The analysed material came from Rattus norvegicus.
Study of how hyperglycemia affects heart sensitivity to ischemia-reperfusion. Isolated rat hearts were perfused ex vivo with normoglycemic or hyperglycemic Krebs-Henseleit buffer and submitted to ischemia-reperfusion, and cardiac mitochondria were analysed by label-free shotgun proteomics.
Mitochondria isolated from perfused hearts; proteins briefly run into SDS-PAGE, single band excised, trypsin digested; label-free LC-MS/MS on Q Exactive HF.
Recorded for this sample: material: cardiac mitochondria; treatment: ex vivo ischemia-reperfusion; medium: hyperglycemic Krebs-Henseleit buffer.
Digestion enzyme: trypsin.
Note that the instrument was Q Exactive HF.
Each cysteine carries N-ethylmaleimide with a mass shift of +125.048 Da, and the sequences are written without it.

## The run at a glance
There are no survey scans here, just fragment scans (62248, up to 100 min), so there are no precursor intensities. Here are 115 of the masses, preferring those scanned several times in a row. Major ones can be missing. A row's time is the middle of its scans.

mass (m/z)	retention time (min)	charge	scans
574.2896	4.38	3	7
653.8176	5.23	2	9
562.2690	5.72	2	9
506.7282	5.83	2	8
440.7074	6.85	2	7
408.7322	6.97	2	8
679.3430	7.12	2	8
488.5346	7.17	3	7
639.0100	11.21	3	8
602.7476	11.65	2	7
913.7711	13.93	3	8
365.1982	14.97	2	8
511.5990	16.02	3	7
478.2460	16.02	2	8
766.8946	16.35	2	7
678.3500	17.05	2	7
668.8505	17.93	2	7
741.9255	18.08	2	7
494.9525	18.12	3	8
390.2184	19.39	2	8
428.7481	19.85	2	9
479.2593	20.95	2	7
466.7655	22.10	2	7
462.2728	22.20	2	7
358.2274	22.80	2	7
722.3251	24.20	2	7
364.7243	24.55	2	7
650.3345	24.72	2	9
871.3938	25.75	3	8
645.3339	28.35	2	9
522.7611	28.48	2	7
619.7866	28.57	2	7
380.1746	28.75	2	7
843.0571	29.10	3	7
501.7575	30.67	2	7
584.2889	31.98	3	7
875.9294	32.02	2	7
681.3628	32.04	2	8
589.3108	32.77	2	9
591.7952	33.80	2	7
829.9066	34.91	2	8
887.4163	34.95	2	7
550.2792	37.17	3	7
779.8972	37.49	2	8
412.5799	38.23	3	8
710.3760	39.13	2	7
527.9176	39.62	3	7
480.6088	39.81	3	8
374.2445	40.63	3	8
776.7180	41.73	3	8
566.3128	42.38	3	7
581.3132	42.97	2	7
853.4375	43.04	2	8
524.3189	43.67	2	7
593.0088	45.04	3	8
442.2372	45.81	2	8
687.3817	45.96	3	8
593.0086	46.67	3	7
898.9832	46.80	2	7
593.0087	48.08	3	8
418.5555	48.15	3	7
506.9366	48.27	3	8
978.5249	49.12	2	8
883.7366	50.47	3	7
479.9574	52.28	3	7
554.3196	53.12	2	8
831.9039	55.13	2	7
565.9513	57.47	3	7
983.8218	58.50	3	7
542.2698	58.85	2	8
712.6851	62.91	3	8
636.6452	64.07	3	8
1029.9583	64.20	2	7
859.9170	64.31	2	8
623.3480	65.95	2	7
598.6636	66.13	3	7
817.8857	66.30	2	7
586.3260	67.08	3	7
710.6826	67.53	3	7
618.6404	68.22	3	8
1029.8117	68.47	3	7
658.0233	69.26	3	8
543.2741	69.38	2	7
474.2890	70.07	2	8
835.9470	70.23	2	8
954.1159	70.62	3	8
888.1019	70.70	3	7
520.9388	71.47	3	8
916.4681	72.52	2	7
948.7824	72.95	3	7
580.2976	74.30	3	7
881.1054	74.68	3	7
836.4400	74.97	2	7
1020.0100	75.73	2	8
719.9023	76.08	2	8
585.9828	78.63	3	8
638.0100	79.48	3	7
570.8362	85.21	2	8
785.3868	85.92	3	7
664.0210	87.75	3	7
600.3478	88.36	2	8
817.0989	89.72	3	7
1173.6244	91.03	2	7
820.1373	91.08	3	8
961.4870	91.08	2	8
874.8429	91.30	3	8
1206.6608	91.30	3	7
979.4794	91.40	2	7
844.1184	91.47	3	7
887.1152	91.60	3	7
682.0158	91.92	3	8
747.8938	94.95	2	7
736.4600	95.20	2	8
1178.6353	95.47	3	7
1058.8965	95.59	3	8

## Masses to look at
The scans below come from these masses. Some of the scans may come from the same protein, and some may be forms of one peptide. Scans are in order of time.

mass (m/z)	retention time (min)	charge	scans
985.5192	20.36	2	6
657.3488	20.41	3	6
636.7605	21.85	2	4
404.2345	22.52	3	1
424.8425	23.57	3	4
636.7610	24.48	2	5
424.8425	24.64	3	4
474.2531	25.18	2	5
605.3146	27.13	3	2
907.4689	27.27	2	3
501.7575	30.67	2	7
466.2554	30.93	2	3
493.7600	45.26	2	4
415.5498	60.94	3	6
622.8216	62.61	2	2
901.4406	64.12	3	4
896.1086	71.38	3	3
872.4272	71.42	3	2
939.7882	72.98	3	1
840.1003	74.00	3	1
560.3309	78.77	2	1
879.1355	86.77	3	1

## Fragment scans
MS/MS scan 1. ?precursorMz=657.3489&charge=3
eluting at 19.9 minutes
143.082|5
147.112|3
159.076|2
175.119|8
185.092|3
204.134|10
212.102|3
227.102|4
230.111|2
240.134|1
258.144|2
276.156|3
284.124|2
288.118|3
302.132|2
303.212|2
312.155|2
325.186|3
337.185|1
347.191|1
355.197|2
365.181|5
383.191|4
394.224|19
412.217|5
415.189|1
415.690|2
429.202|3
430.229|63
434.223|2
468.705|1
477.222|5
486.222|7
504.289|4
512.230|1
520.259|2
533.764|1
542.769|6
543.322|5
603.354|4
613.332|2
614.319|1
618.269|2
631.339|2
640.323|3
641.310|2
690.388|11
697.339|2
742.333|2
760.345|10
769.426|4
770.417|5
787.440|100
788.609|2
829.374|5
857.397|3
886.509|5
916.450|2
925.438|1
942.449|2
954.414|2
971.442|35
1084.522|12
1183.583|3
Peptide: AASGTKEDPNLVPSVSNKR - 0.99
From: Cytochrome c oxidase subunit 5B, mitochondrial (Cox5b, P12075)
What each peak is:
143.082,b2
159.076,int(AS)
175.119,y1
185.092,int(PS)
212.102,b3-H2O
230.111,b3
240.134,int(KE-H2O)
258.144,int(KE)
303.212,y2
325.186,int(PNL)
337.185,y6-NH3++
394.224,y7++
429.202,b9++
477.222,b10-H2O++
486.222,b10++
504.289,y4
533.764,b11-H2O++
542.769,b11++
603.354,y5
613.332,int(PSVSNK)
690.388,y6
742.333,b8-H2O
760.345,b8
769.426,y7-H2O
770.417,y7-NH3
787.440,y7
857.397,b9
886.509,y8
954.414,b10-NH3
971.442,b10
1084.522,b11
1183.583,b12

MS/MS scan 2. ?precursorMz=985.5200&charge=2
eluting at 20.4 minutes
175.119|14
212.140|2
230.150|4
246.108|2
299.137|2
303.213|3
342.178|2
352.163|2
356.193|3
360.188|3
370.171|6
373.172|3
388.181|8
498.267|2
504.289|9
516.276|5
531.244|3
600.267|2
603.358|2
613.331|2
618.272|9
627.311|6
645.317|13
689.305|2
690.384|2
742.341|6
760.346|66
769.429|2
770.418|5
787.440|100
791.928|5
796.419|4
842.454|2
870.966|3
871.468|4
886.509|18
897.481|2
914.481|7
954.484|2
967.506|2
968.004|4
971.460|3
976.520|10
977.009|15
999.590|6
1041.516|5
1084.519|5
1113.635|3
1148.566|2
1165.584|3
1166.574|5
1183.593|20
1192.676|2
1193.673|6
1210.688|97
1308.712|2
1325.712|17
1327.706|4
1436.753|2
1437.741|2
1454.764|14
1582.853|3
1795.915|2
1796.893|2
The same neutral mass as scan 1, at another charge. The peaks in common include that scan's b12, y1, y2, y4, y5, y6, y7 and y8.
Peptide: AASGTKEDPNLVPSVSNKR - 0.99
From: Cytochrome c oxidase subunit 5B, mitochondrial (Cox5b, P12075)
What each peak is:
175.119,y1
212.140,int(TK-H2O)
230.150,int(TK)
246.108,int(SGT)
303.213,y2
360.188,a5
370.171,b5-H2O
373.172,int(KED)
388.181,b5
498.267,b6-H2O
504.289,y4
516.276,b6
603.358,y5
613.331,int(PSVSNK)
627.311,b7-H2O
645.317,b7
690.384,y6
742.341,b8-H2O
760.346,b8
769.429,y7-H2O
770.418,y7-NH3
787.440,y7
791.928,y14++
842.454,y15++
870.966,y16++
871.468,y16++ isotope
886.509,y8
914.481,y17++
976.520,precursor-H2O++
977.009,precursor-NH3++
999.590,y9
1084.519,b11
1113.635,y10
1165.584,b12-H2O
1166.574,b12-NH3
1183.593,b12
1192.676,y11-H2O
1210.688,y11
1325.712,y12
1436.753,y13-H2O
1437.741,y13-NH3
1454.764,y13
1582.853,y14
1795.915,b18

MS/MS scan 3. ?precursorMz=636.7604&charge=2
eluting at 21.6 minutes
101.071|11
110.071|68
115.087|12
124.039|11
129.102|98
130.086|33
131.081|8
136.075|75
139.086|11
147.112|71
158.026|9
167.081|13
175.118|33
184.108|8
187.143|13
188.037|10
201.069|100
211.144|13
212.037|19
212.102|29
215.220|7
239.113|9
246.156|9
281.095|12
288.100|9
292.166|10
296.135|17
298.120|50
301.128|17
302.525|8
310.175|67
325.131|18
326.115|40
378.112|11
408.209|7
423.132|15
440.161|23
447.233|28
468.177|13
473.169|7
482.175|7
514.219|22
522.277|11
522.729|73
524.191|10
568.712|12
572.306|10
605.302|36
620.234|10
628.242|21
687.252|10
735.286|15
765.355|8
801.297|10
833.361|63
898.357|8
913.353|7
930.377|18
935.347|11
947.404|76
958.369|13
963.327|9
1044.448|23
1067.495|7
Peptide: CPNCGTHYK - 0.99
From: Cytochrome c oxidase subunit 5B, mitochondrial (Cox5b, P12075)
What each peak is:
110.071,immonium H
129.102,y1-H2O
130.086,y1-NH3
136.075,immonium Y
147.112,y1
184.108,int(PN-CO)
201.069,a1
212.102,int(PN)
239.113,int(TH)
292.166,y2-H2O
296.135,int(GTH)
298.120,a2
301.128,int(HY)
310.175,y2
326.115,b2
423.132,b3-NH3
440.161,b3
447.233,y3
473.169,b7-H2O++
482.175,b7++
514.219,y8-NH3++
522.729,y8++
524.191,int(CGTH)
605.302,y5
628.242,precursor-NH3++
735.286,int(PNCGTH)
833.361,y6
930.377,y7-NH3
947.404,y7
1044.448,y8

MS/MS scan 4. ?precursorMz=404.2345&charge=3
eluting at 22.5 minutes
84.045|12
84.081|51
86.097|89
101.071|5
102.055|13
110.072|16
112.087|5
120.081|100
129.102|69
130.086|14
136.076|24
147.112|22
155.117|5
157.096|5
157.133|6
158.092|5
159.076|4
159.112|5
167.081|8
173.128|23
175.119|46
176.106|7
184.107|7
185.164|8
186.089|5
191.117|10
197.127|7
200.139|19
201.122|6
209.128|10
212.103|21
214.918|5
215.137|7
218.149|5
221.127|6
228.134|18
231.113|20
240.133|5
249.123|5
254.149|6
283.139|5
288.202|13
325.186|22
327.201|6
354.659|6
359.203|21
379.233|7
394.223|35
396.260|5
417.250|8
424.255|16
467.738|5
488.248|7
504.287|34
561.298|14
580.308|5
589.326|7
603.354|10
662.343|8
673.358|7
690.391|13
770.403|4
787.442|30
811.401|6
Compared with scan 1, the neutral mass is about 759.34 Da lighter. Recurring here: scan 1's y1, y4, y5, y6, y7 and y7++. Moved by the same mass: that scan's b10 to 212.103 (b2 here), b11 to 325.186 (b3 here).
Peptide: PNLVPSVSNKR - 0.99
From: Cytochrome c oxidase subunit 5B, mitochondrial (Cox5b, P12075)
What each peak is:
84.081,immonium K-NH3
86.097,immonium L/I
112.087,immonium R-NH3
158.092,y1-NH3
175.119,y1
184.107,a2
212.103,b2
325.186,b3
327.201,int(NLV)
394.223,y7++
396.260,a4
424.255,b4
504.287,y4
603.354,y5
673.358,y6-NH3
690.391,y6
787.442,y7

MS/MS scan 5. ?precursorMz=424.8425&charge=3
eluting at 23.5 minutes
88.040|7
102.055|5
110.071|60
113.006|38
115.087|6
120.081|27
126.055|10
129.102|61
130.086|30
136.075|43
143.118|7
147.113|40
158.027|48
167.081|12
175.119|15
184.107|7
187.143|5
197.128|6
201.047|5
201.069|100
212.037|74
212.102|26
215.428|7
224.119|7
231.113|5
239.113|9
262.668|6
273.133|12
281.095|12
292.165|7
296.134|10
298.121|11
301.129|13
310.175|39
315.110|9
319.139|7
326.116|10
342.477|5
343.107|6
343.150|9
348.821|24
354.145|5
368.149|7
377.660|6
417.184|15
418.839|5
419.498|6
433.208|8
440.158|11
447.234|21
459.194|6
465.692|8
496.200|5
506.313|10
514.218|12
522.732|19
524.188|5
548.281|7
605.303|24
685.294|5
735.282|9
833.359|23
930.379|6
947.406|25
Same neutral mass as scan 3, at another charge, but 2 min later. Recurring here: scan 3's b3, y1, y2, y3, y5, y6, y7 and y8++.
Peptide: CPNCGTHYK - 0.99
From: Cytochrome c oxidase subunit 5B, mitochondrial (Cox5b, P12075)
What each peak is:
110.071,immonium H
129.102,y1-H2O
130.086,y1-NH3
136.075,immonium Y
147.113,y1
184.107,int(PN-CO)
201.069,a1
212.102,int(PN)
224.119,y3++
239.113,int(TH)
273.133,int(HY-CO)
292.165,y2-H2O
296.134,int(GTH)
298.121,a2
301.129,int(HY)
310.175,y2
315.110,int(NC-CO)
326.116,b2
343.107,int(NC)
348.821,y8+++
417.184,y6++
418.839,precursor-H2O+++
440.158,b3
447.234,y3
459.194,int(GTHY)
465.692,y7-NH3++
514.218,y8-NH3++
522.732,y8++
524.188,int(CGTH)
548.281,y4
605.303,y5
735.282,int(PNCGTH)
833.359,y6
930.379,y7-NH3
947.406,y7

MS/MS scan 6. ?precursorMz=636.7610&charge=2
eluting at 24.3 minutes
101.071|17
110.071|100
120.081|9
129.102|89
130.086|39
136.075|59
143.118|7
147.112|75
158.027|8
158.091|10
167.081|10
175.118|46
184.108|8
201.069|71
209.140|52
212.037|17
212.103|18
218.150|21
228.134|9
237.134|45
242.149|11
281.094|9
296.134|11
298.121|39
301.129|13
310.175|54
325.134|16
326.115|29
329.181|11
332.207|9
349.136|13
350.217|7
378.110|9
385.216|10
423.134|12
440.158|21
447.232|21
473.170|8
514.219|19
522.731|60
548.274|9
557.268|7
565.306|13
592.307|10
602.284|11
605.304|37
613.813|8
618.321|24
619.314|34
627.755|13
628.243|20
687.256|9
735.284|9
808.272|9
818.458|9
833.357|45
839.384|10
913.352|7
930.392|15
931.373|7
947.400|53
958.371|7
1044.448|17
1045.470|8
The same precursor as scan 3, but 3 min later. Recurring here: scan 3's y1, y2, y3, y5, y6, y7, y8 and y8++.
Peptide: CPNCGTHYK - 0.99
From: Cytochrome c oxidase subunit 5B, mitochondrial (Cox5b, P12075)
What each peak is:
110.071,immonium H
129.102,y1-H2O
130.086,y1-NH3
136.075,immonium Y
147.112,y1
184.108,int(PN-CO)
201.069,a1
212.103,int(PN)
296.134,int(GTH)
298.121,a2
301.129,int(HY)
310.175,y2
326.115,b2
423.134,b3-NH3
440.158,b3
447.232,y3
473.170,b7-H2O++
514.219,y8-NH3++
522.731,y8++
605.304,y5
627.755,precursor-H2O++
628.243,precursor-NH3++
735.284,int(PNCGTH)
808.272,b6-H2O
833.357,y6
947.400,y7
1044.448,y8

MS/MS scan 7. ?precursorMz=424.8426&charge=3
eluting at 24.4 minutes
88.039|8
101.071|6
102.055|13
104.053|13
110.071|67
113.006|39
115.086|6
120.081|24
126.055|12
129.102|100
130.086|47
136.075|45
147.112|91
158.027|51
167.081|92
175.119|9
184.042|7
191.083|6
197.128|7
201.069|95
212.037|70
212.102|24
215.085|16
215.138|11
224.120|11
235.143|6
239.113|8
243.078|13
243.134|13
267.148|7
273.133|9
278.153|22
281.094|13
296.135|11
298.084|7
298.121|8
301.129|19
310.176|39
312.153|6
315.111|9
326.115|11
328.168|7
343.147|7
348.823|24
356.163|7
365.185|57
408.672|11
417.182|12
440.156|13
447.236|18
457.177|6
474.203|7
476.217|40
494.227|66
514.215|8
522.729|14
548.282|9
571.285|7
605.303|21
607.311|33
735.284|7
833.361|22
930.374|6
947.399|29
The same neutral mass as scan 3, at another charge, but 3 min later. The peaks in common include that scan's b3, y1, y2, y3, y5, y6, y7 and y8++.
Peptide: CPNCGTHYK - 0.99
From: Cytochrome c oxidase subunit 5B, mitochondrial (Cox5b, P12075)
What each peak is:
110.071,immonium H
129.102,y1-H2O
130.086,y1-NH3
136.075,immonium Y
147.112,y1
201.069,a1
224.120,y3++
296.135,int(GTH)
298.121,a2
310.176,y2
326.115,b2
348.823,y8+++
408.672,y6-NH3++
417.182,y6++
440.156,b3
447.236,y3
474.203,y7++
514.215,y8-NH3++
522.729,y8++
548.282,y4
605.303,y5
735.284,int(PNCGTH)
833.361,y6
930.374,y7-NH3
947.399,y7

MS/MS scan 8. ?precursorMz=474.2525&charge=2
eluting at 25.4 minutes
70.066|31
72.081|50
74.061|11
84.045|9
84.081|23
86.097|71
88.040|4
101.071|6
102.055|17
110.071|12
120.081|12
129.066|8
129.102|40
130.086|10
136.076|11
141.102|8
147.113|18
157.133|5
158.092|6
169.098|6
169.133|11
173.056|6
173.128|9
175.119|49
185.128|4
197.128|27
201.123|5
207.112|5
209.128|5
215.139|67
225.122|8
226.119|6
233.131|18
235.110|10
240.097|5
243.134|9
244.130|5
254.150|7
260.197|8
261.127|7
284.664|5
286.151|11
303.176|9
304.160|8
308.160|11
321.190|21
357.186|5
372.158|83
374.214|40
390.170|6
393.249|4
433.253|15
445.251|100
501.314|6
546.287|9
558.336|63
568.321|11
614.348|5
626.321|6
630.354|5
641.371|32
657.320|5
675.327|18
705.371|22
Peptide: EIM[+15.9949]IAAQR - 0.99
From: Cytochrome c oxidase subunit 5B, mitochondrial (Cox5b, P12075)
What each peak is:
84.045,immonium E-H2O
86.097,immonium L/I
101.071,immonium Q
102.055,a1
157.133,int(IA-CO)
158.092,y1-NH3
175.119,y1
185.128,int(IA)
215.139,a2
225.122,b2-H2O
233.131,int(IM[+15.9949]-CO)
243.134,b2
261.127,int(IM[+15.9949])
286.151,y2-NH3
303.176,y2
357.186,y3-NH3
372.158,b3-H2O
374.214,y3
390.170,b3
445.251,y4
558.336,y5
641.371,y6-CH4SO
705.371,y6

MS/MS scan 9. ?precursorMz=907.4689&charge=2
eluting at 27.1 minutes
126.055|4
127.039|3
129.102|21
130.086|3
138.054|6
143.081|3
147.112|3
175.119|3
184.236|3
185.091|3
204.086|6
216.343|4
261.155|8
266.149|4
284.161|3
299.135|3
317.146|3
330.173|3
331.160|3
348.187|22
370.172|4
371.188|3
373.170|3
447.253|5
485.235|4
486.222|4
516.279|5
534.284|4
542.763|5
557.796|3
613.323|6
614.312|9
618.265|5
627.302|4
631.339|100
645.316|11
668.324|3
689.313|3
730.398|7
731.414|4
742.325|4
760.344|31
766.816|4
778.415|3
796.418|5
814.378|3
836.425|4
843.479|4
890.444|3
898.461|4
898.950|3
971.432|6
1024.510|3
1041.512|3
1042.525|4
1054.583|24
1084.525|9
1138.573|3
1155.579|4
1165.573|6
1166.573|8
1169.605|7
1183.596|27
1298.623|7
Relative to scan 1, this peptide measures about 156.10 Da lighter. Shared peaks include scan 1's b2, b8, b10, b10++, b11, b11++ and b12. Shifted by that mass: scan 1's y2 to 147.112 (y1 here), y4 to 348.187 (y3 here), y5 to 447.253 (y4 here), y6 to 534.284 (y5 here), y7 to 631.339 (y6 here).
Peptide: AASGTKEDPNLVPSVSNK - 0.99
From: Cytochrome c oxidase subunit 5B, mitochondrial (Cox5b, P12075)
What each peak is:
129.102,y1-H2O
130.086,y1-NH3
143.081,b2
147.112,y1
185.091,int(PS)
261.155,y2
266.149,int(VPS-H2O)
284.161,int(VPS)
317.146,int(ASGT)
330.173,y3-H2O
331.160,y3-NH3
348.187,y3
370.172,b5-H2O
371.188,int(PSVS)
373.170,int(KED)
447.253,y4
485.235,int(PSVSN)
486.222,b10++
516.279,b6
534.284,y5
542.763,b11++
613.323,y6-H2O
614.312,y6-NH3
627.302,b7-H2O
631.339,y6
645.316,b7
730.398,y7
742.325,b8-H2O
760.344,b8
836.425,y16++
843.479,y8
898.461,precursor-H2O++
898.950,precursor-NH3++
971.432,b10
1054.583,y10
1084.525,b11
1165.573,b12-H2O
1166.573,b12-NH3
1169.605,y11
1183.596,b12

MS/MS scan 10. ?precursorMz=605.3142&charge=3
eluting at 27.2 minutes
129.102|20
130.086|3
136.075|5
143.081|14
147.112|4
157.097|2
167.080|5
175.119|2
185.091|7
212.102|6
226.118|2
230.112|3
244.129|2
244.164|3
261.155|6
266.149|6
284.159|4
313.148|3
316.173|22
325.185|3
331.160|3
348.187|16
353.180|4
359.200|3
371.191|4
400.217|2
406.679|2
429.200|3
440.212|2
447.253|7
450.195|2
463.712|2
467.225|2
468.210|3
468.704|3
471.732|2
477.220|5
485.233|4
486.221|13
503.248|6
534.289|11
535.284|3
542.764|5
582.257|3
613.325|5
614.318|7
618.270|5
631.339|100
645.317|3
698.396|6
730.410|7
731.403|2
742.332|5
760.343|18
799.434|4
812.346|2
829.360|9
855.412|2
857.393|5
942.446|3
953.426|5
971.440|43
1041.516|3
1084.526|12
The same neutral mass as scan 9, in a different charge state and at about the same time. Recurring here: that scan's b11++, y1, y2, y3, y4, y5, y6 and y7.
Peptide: AASGTKEDPNLVPSVSNK - 0.99
From: Cytochrome c oxidase subunit 5B, mitochondrial (Cox5b, P12075)
What each peak is:
129.102,y1-H2O
130.086,y1-NH3
143.081,b2
147.112,y1
157.097,int(PS-CO)
167.080,int(PS-H2O)
185.091,int(PS)
212.102,b3-H2O
230.112,b3
244.129,y2-NH3
261.155,y2
266.149,int(VPS-H2O)
284.159,int(VPS)
316.173,y6++
325.185,int(PNL)
331.160,y3-NH3
348.187,y3
371.191,int(PSVS)
429.200,b9++
440.212,int(DPNL)
447.253,y4
477.220,b10-H2O++
485.233,int(PSVSN)
486.221,b10++
534.289,y5
542.764,b11++
613.325,y6-H2O
614.318,y6-NH3
631.339,y6
645.317,b7
730.410,y7
742.332,b8-H2O
760.343,b8
857.393,b9
953.426,b10-H2O
971.440,b10
1084.526,b11

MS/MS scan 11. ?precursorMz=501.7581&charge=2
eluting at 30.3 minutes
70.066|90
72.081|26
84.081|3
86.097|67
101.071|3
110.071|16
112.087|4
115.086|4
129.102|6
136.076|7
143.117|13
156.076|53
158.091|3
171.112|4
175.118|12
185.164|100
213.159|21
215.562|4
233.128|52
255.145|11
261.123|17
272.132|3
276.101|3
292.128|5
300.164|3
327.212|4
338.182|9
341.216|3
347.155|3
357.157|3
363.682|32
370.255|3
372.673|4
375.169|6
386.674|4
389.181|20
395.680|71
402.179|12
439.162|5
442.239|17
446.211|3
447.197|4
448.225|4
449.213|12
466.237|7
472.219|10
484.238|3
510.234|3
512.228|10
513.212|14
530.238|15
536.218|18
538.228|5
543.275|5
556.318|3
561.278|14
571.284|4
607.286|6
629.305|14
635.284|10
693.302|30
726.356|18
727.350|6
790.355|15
Peptide: LVPYQM[+15.9949]VH - 0.99
From: Cytochrome c oxidase subunit 5B, mitochondrial (Cox5b, P12075)
What each peak is:
70.066,immonium P
72.081,immonium V
86.097,immonium L/I
101.071,immonium Q
110.071,immonium H
136.076,immonium Y
156.076,y1
185.164,a2
213.159,b2
233.128,int(PY-CO)
255.145,y2
261.123,int(PY)
276.101,int(QM[+15.9949])
292.128,int(YQ)
338.182,y3-CH4SO
347.155,y5++
363.682,y6-CH4SO++
375.169,int(QM[+15.9949]V)
389.181,int(PYQ)
395.680,y6++
402.179,y3
439.162,int(YQM[+15.9949])
466.237,y4-CH4SO
512.228,y4-H2O
513.212,y4-NH3
530.238,y4
536.218,int(PYQM[+15.9949])
538.228,int(YQM[+15.9949]V)
629.305,y5-CH4SO
635.284,int(PYQM[+15.9949]V)
693.302,y5
726.356,y6-CH4SO
790.355,y6

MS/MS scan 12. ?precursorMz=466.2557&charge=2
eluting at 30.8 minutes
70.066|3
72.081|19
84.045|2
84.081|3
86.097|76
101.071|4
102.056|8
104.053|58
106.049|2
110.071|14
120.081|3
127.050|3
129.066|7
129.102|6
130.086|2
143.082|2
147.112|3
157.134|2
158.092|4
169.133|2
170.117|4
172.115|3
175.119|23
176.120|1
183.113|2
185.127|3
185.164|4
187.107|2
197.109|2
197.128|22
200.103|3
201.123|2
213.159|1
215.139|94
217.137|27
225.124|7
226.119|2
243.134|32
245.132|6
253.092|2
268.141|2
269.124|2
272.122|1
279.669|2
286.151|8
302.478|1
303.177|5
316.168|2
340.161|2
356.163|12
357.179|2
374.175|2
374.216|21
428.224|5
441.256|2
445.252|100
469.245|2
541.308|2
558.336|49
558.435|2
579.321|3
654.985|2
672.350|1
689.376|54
Compared with scan 8, the neutral mass is about 15.99 Da lighter. The peaks in common include scan 8's b2, y1, y2, y3, y4 and y5. Shifted by that mass: that scan's b3 to 374.175, y6 to 689.376.
Peptide: EIMIAAQR - 0.99
From: Cytochrome c oxidase subunit 5B, mitochondrial (Cox5b, P12075)
What each peak is:
84.045,immonium E-H2O
86.097,immonium L/I
101.071,immonium Q
102.056,a1
104.053,immonium M
143.082,int(AA)
157.134,int(IA-CO)
158.092,y1-NH3
175.119,y1
176.120,y1 isotope
185.127,int(IA)
200.103,int(AQ)
215.139,a2
217.137,int(IM-CO)
225.124,b2-H2O
243.134,b2
245.132,int(IM)
279.669,y5++
286.151,y2-NH3
303.177,y2
316.168,int(MIA)
356.163,b3-H2O
374.175,b3
374.216,y3
428.224,y4-NH3
445.252,y4
469.245,b4-H2O
541.308,y5-NH3
558.336,y5
672.350,y6-NH3
689.376,y6

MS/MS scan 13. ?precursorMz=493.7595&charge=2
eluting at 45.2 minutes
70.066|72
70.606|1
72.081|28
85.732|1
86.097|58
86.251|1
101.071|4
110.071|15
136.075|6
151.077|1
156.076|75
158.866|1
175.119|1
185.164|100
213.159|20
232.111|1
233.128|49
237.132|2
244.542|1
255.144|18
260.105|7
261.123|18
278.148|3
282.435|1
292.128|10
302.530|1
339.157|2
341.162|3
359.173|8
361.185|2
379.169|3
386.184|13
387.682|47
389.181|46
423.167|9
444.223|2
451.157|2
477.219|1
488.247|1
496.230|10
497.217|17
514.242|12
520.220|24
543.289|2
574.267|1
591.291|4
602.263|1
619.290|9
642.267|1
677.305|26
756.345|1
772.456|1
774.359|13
Relative to scan 11, this peptide measures about 16.00 Da lighter. Recurring here: that scan's b2, y1 and y2. Moved by the same mass, divided by the ion's charge: scan 11's y3 to 386.184, y4 to 514.242, y5 to 677.305, y5++ to 339.157, y6 to 774.359.
Peptide: LVPYQMVH - 0.99
From: Cytochrome c oxidase subunit 5B, mitochondrial (Cox5b, P12075)
What each peak is:
70.066,immonium P
72.081,immonium V
86.097,immonium L/I
101.071,immonium Q
110.071,immonium H
136.075,immonium Y
156.076,y1
185.164,a2
213.159,b2
232.111,int(QM-CO)
233.128,int(PY-CO)
237.132,y2-H2O
255.144,y2
260.105,int(QM)
261.123,int(PY)
292.128,int(YQ)
339.157,y5++
359.173,int(QMV)
379.169,y6-NH3++
386.184,y3
387.682,y6++
389.181,int(PYQ)
423.167,int(YQM)
488.247,int(VPYQ)
496.230,y4-H2O
497.217,y4-NH3
514.242,y4
520.220,int(PYQM)
619.290,int(PYQMV)
677.305,y5
774.359,y6

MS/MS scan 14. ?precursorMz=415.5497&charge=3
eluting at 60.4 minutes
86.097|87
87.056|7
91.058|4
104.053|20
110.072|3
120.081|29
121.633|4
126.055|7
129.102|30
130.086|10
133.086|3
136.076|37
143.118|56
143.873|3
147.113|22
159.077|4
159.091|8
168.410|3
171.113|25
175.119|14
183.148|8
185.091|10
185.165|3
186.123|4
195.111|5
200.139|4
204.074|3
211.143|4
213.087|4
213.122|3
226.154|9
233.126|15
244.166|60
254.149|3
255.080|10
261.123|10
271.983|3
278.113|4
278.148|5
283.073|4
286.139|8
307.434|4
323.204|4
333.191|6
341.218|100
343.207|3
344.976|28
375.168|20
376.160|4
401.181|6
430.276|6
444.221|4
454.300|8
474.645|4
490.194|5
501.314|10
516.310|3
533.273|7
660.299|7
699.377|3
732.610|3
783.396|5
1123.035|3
Peptide: GLDPYNMLPPK - 0.99
From: Cytochrome c oxidase subunit 5B, mitochondrial (Cox5b, P12075)
What each peak is:
86.097,immonium L/I
87.056,immonium N
104.053,immonium M
129.102,y1-H2O
130.086,y1-NH3
136.076,immonium Y
143.118,a2
147.113,y1
171.113,b2
183.148,int(LP-CO)
185.091,int(DP-CO)
195.111,int(PP)
211.143,int(LP)
213.087,int(DP)
226.154,y2-H2O
233.126,int(PY-CO)
244.166,y2
261.123,int(PY)
278.113,int(YN)
286.139,b3
341.218,y3
375.168,int(PYN)
454.300,y4
490.194,int(DPYN)
660.299,b6

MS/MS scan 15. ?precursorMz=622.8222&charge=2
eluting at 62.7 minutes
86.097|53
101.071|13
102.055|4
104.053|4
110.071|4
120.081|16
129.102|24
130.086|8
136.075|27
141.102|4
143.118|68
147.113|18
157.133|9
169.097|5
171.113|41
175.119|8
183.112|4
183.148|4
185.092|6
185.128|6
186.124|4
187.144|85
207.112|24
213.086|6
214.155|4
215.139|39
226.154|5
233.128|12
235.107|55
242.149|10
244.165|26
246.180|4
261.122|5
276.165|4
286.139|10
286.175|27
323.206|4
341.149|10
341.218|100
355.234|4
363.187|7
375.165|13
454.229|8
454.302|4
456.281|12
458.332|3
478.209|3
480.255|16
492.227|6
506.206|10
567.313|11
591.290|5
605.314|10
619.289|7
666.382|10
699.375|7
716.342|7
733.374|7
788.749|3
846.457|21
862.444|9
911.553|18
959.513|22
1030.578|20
Same neutral mass as scan 14, at another charge, but 2 min later. Shared peaks include that scan's b2, b3, y1, y2, y3 and y4.
Peptide: GLDPYNMLPPK - 0.99
From: Cytochrome c oxidase subunit 5B, mitochondrial (Cox5b, P12075)
What each peak is:
86.097,immonium L/I
104.053,immonium M
129.102,y1-H2O
130.086,y1-NH3
136.075,immonium Y
143.118,a2
147.113,y1
171.113,b2
185.092,int(DP-CO)
213.086,int(DP)
226.154,y2-H2O
233.128,int(PY-CO)
244.165,y2
261.122,int(PY)
286.139,b3
323.206,y3-H2O
341.218,y3
375.165,int(PYN)
454.302,y4
480.255,y8++
506.206,int(PYNM)
619.289,int(PYNML)
716.342,int(PYNMLP)
862.444,y7
Probable co-eluting peptide: TLAILQIESEK/2 at m/z 622.86, with b2 215.139, b3 286.175, y3 363.187, y4 492.227, y5 605.314, y6 733.374, y7 846.457, y9 1030.578

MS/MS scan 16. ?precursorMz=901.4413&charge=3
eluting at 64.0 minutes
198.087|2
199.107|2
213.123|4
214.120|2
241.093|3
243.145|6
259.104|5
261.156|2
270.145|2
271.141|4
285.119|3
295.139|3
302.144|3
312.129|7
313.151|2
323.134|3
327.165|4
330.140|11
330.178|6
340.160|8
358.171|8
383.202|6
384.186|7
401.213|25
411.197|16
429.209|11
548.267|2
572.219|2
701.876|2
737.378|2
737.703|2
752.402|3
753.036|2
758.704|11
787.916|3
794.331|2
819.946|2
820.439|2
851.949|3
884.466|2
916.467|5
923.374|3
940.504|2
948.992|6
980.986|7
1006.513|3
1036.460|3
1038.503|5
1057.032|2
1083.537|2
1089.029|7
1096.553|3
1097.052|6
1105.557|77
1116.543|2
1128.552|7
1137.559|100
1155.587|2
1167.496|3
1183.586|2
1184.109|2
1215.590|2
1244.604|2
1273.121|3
Peptide: ASGGGVPTDEEQATGLEREIM[+15.9949]IAAQR - 0.90
From: Cytochrome c oxidase subunit 5B, mitochondrial (Cox5b, P12075)
What each peak is:
198.087,b3-H2O
199.107,int(PT)
214.120,int(GGV)
259.104,int(SGGG)
271.141,int(AAQ)
302.144,a5
312.129,b5-H2O
330.140,b5
358.171,int(QATG)
401.213,y7-NH3++
411.197,b6-H2O
429.209,b6
572.219,int(PTDEE)
701.876,y12++
752.402,y13++
787.916,y14++
819.946,y15-CH4SO++
851.949,y15++
884.466,y16-CH4SO++
916.467,y16++
948.992,y17-CH4SO++
980.986,y17++
1038.503,y18++
1057.032,y19-CH4SO++
1089.029,y19++
1105.557,y20-CH4SO++
1128.552,y20-H2O++
1137.559,y20++
1215.590,y22++

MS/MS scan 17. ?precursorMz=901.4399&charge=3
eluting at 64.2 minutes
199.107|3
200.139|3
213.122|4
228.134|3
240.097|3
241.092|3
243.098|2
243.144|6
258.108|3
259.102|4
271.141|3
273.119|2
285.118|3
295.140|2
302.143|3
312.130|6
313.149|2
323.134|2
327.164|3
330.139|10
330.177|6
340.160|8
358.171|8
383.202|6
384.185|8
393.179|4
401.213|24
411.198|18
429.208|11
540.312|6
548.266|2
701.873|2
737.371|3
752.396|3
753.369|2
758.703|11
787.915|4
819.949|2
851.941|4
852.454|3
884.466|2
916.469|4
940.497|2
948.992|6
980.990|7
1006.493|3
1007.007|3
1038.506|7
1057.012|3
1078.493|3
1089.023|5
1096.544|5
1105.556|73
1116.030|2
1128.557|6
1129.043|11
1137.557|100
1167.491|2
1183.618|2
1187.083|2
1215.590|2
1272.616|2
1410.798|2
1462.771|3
The same precursor as scan 16 and at about the same time. Recurring here: scan 16's y14++, y15++, y16++, y17++, y18++, y19++, y20++ and y22++.
Peptide: ASGGGVPTDEEQATGLEREIM[+15.9949]IAAQR - 0.90
From: Cytochrome c oxidase subunit 5B, mitochondrial (Cox5b, P12075)
What each peak is:
199.107,int(PT)
240.097,int(EQ-H2O)
258.108,int(EQ)
259.102,int(SGGG)
271.141,int(AAQ)
273.119,b4
302.143,a5
312.130,b5-H2O
330.139,b5
358.171,int(QATG)
401.213,y7-NH3++
411.198,b6-H2O
429.208,b6
701.873,y12++
752.396,y13++
787.915,y14++
819.949,y15-CH4SO++
851.941,y15++
884.466,y16-CH4SO++
916.469,y16++
948.992,y17-CH4SO++
980.990,y17++
1038.506,y18++
1089.023,y19++
1105.556,y20-CH4SO++
1128.557,y20-H2O++
1129.043,y20-NH3++
1137.557,y20++
1187.083,y21++
1215.590,y22++
1272.616,y24++

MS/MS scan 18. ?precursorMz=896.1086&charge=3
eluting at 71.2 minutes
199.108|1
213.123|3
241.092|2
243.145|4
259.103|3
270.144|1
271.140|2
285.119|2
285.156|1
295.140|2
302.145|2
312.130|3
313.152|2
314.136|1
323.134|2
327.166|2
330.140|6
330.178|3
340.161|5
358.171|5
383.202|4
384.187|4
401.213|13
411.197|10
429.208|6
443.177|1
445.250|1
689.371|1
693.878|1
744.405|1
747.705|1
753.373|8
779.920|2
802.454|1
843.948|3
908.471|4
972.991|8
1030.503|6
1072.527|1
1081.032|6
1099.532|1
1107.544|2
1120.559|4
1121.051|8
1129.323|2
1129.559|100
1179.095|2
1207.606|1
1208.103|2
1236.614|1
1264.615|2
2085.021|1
Compared with scan 17, the neutral mass is about 15.99 Da lighter. Recurring here: scan 17's b5 and b6. Moved by the same mass, divided by the ion's charge: that scan's y12++ to 693.878, y13++ to 744.405, y14++ to 779.920, y15++ to 843.948, y16++ to 908.471.
Peptide: ASGGGVPTDEEQATGLEREIMIAAQR - 0.99
From: Cytochrome c oxidase subunit 5B, mitochondrial (Cox5b, P12075)
What each peak is:
199.108,int(PT)
259.103,int(SGGG)
271.140,int(AAQ)
302.145,a5
312.130,b5-H2O
314.136,int(PTD)
330.140,b5
358.171,int(QATG)
401.213,a6
411.197,b6-H2O
429.208,b6
443.177,int(PTDE)
445.250,y4
689.371,y6
693.878,y12++
744.405,y13++
779.920,y14++
802.454,y7
843.948,y15++
908.471,y16++
972.991,y17++
1030.503,y18++
1081.032,y19++
1120.559,y20-H2O++
1121.051,y20-NH3++
1129.559,y20++
1179.095,y21++
1207.606,y22++
1208.103,y22++ isotope
1264.615,y24++

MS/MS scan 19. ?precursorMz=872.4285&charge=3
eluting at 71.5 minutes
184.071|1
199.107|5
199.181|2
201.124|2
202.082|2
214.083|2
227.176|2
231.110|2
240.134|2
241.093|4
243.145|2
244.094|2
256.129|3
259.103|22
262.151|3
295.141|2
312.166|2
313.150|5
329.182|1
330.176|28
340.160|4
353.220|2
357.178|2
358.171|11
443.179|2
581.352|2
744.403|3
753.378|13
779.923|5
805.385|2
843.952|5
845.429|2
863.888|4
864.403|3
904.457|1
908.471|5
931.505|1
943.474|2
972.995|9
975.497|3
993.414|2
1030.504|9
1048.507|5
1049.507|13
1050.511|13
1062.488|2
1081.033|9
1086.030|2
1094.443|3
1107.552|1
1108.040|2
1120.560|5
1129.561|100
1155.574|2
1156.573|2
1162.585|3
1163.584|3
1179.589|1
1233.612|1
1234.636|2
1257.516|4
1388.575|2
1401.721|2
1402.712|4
Compared with scan 18, this peptide measures about 71.04 Da lighter. Shared peaks include that scan's y13++, y14++, y15++, y16++, y17++, y18++, y19++ and y20++. Shifted by that mass: scan 18's b5 to 259.103 (b4 here), b6 to 358.171 (b5 here).
Peptide: SGGGVPTDEEQATGLEREIMIAAQR - 0.99
From: Cytochrome c oxidase subunit 5B, mitochondrial (Cox5b, P12075)
What each peak is:
184.071,b3-H2O
199.107,int(PT)
202.082,b3
231.110,a4
241.093,b4-H2O
259.103,b4
330.176,a5
340.160,b5-H2O
358.171,b5
443.179,int(PTDE)
744.403,y13++
779.923,y14++
843.952,y15++
908.471,y16++
931.505,y8
972.995,y17++
1030.504,y18++
1081.033,y19++
1120.560,y20-H2O++
1129.561,y20++

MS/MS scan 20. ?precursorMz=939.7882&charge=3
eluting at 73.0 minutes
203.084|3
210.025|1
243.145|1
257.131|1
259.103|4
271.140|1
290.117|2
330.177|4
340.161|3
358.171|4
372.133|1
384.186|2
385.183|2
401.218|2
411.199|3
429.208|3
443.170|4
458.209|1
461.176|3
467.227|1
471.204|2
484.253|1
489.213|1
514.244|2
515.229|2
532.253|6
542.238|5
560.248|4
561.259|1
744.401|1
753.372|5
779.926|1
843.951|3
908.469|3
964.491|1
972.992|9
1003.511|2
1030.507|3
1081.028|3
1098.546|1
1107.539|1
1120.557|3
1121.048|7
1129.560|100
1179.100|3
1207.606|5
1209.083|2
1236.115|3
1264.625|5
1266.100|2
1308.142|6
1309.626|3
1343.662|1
Compared with scan 18, the neutral mass is about 131.04 Da heavier. The peaks in common include scan 18's y16++, y17++, y18++, y19++, y20++, y21++, y22++ and y24++. Shifted by that mass: that scan's b5 to 461.176 (b6 here), b6 to 560.248 (b7 here).
Peptide: MASGGGVPTDEEQATGLEREIMIAAQR - 0.99
From: Cytochrome c oxidase subunit 5B, mitochondrial (Cox5b, P12075)
What each peak is:
203.084,b2
259.103,int(SGGG)
271.140,int(AAQ)
290.117,b3
358.171,int(QATG)
443.170,b6-H2O
461.176,b6
532.253,a7
542.238,b7-H2O
560.248,b7
744.401,y13++
779.926,y14++
843.951,y15++
908.469,y16++
964.491,y17-NH3++
972.992,y17++
1030.507,y18++
1081.028,y19++
1120.557,y20-H2O++
1121.048,y20-NH3++
1129.560,y20++
1179.100,y21++
1207.606,y22++
1236.115,y23++
1264.625,y24++
1308.142,y25++
1343.662,y26++

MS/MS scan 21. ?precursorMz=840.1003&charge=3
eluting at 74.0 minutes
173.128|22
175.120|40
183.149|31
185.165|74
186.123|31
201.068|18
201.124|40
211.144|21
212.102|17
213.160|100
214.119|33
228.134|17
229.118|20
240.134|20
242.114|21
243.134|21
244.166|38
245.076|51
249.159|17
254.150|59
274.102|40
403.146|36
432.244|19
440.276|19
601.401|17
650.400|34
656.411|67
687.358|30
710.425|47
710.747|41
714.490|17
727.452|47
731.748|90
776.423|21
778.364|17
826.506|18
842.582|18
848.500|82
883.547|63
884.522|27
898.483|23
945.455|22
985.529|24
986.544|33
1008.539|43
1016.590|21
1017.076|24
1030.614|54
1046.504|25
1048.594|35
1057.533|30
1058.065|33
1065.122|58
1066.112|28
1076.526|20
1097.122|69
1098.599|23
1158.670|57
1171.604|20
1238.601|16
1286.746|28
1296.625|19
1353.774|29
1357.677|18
Peptide: SADEVDDSAVELKQFGVAPLTVAR at M+1 - 0.90
From: Collagen alpha-3(VI) chain (Col6a3, A0A8I6AHL9)
What each peak is:
175.120,y1
228.134,int(GVA)
274.102,b3
403.146,b4
656.411,y6
710.425,y7-NH3
727.452,y7
826.506,y8
883.547,y9
884.522,y17-H2O++
1008.539,y19++
1030.614,y10
1058.065,y20++
1158.670,y11
1171.604,y22-NH3++
1286.746,y12

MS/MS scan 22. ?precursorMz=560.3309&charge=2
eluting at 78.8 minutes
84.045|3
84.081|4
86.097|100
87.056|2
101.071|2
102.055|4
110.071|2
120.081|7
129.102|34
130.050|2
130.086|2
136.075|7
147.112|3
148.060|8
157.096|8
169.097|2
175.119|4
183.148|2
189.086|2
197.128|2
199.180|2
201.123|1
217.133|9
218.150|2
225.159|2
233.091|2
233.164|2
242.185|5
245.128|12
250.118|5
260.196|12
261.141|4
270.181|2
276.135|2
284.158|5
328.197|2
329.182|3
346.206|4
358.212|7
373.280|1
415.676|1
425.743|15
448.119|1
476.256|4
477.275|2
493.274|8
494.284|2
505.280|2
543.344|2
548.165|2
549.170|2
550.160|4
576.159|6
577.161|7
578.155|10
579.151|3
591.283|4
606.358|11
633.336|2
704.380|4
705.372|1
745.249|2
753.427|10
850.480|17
Peptide: GVIPFIFQAK - 0.99
From: Collagen alpha-3(VI) chain (Col6a3, A0A8I6AHL9)
What each peak is:
84.045,immonium Q-NH3
84.081,immonium K-NH3
86.097,immonium L/I
101.071,immonium Q
120.081,immonium F
129.102,a2
130.086,y1-NH3
147.112,y1
157.096,b2
201.123,y2-NH3
217.133,int(PF-CO)
218.150,y2
242.185,a3
245.128,int(PF)
270.181,b3
276.135,int(FQ)
328.197,y3-H2O
329.182,y3-NH3
346.206,y3
358.212,int(IPF)
425.743,y7++
493.274,y4
505.280,int(PFIF)
606.358,y5
633.336,int(PFIFQ)
753.427,y6
850.480,y7

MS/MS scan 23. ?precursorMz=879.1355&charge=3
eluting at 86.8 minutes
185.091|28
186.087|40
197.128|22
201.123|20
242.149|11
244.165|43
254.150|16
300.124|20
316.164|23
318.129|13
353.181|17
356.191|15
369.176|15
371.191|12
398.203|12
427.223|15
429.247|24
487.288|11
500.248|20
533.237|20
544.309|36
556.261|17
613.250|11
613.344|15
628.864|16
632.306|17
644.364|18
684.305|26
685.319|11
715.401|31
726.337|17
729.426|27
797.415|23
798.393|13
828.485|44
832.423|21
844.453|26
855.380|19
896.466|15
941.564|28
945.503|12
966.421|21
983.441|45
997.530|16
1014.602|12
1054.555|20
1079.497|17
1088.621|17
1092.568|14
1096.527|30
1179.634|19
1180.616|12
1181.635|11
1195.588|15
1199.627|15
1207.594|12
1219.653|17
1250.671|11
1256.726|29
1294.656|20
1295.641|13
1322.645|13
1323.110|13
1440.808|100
Peptide: NANPSELEQIVPSPAFILAAESLPK - 0.99
From: Collagen alpha-3(VI) chain (Col6a3, A0A8I6AHL9)
What each peak is:
185.091,int(PS)
186.087,b2
197.128,int(VP)
201.123,int(SL)
242.149,int(QI)
244.165,y2
316.164,int(PAF)
353.181,int(PSPA)
371.191,int(LEQ)
429.247,int(PAFI)
500.248,int(PSPAF)
556.261,int(PSELE)
613.250,b6
628.864,y12++
644.364,y6
715.401,y7
726.337,b7
828.485,y8
855.380,b8
941.564,y9
966.421,b9-NH3
983.441,b9
1079.497,b10-NH3
1088.621,y10
1096.527,b10
1195.588,b11
1256.726,y12
1440.808,y14

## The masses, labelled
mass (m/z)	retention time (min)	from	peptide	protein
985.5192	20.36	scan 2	AASGTKEDPNLVPSVSNKR	Cox5b
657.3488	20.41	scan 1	AASGTKEDPNLVPSVSNKR	Cox5b
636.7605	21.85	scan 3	CPNCGTHYK	Cox5b
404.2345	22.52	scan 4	PNLVPSVSNKR	Cox5b
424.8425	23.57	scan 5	CPNCGTHYK	Cox5b
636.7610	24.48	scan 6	CPNCGTHYK	Cox5b
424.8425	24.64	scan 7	CPNCGTHYK	Cox5b
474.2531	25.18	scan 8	EIM[+15.9949]IAAQR	Cox5b
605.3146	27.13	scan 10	AASGTKEDPNLVPSVSNK	Cox5b
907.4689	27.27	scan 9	AASGTKEDPNLVPSVSNK	Cox5b
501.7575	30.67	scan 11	LVPYQM[+15.9949]VH	Cox5b
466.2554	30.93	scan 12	EIMIAAQR	Cox5b
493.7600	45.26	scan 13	LVPYQMVH	Cox5b
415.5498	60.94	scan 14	GLDPYNMLPPK	Cox5b
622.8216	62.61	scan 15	GLDPYNMLPPK	Cox5b
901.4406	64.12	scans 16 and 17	ASGGGVPTDEEQATGLEREIM[+15.9949]IAAQR	Cox5b
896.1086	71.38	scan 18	ASGGGVPTDEEQATGLEREIMIAAQR	Cox5b
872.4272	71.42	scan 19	SGGGVPTDEEQATGLEREIMIAAQR	Cox5b
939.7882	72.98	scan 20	MASGGGVPTDEEQATGLEREIMIAAQR	Cox5b
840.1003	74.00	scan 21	SADEVDDSAVELKQFGVAPLTVAR at M+1	Col6a3
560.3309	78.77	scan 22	GVIPFIFQAK	Col6a3
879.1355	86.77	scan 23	NANPSELEQIVPSPAFILAAESLPK	Col6a3

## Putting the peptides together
- Scans 1, 2, 3, 4, 5, 6, 7, 8, 9, 10, 11, 12, 13, 14, 15, 16, 17, 18, 19 and 20: 10 peptides of Cytochrome c oxidase subunit 5B, mitochondrial (Cox5b, P12075). These scans cover residues 31-87 and 113-129 of its 129 residues.
- Scans 21, 22 and 23: 3 peptides of Collagen alpha-3(VI) chain (Col6a3, A0A8I6AHL9). These scans cover residues 967-1001 and 1346-1369 of its 3316 residues.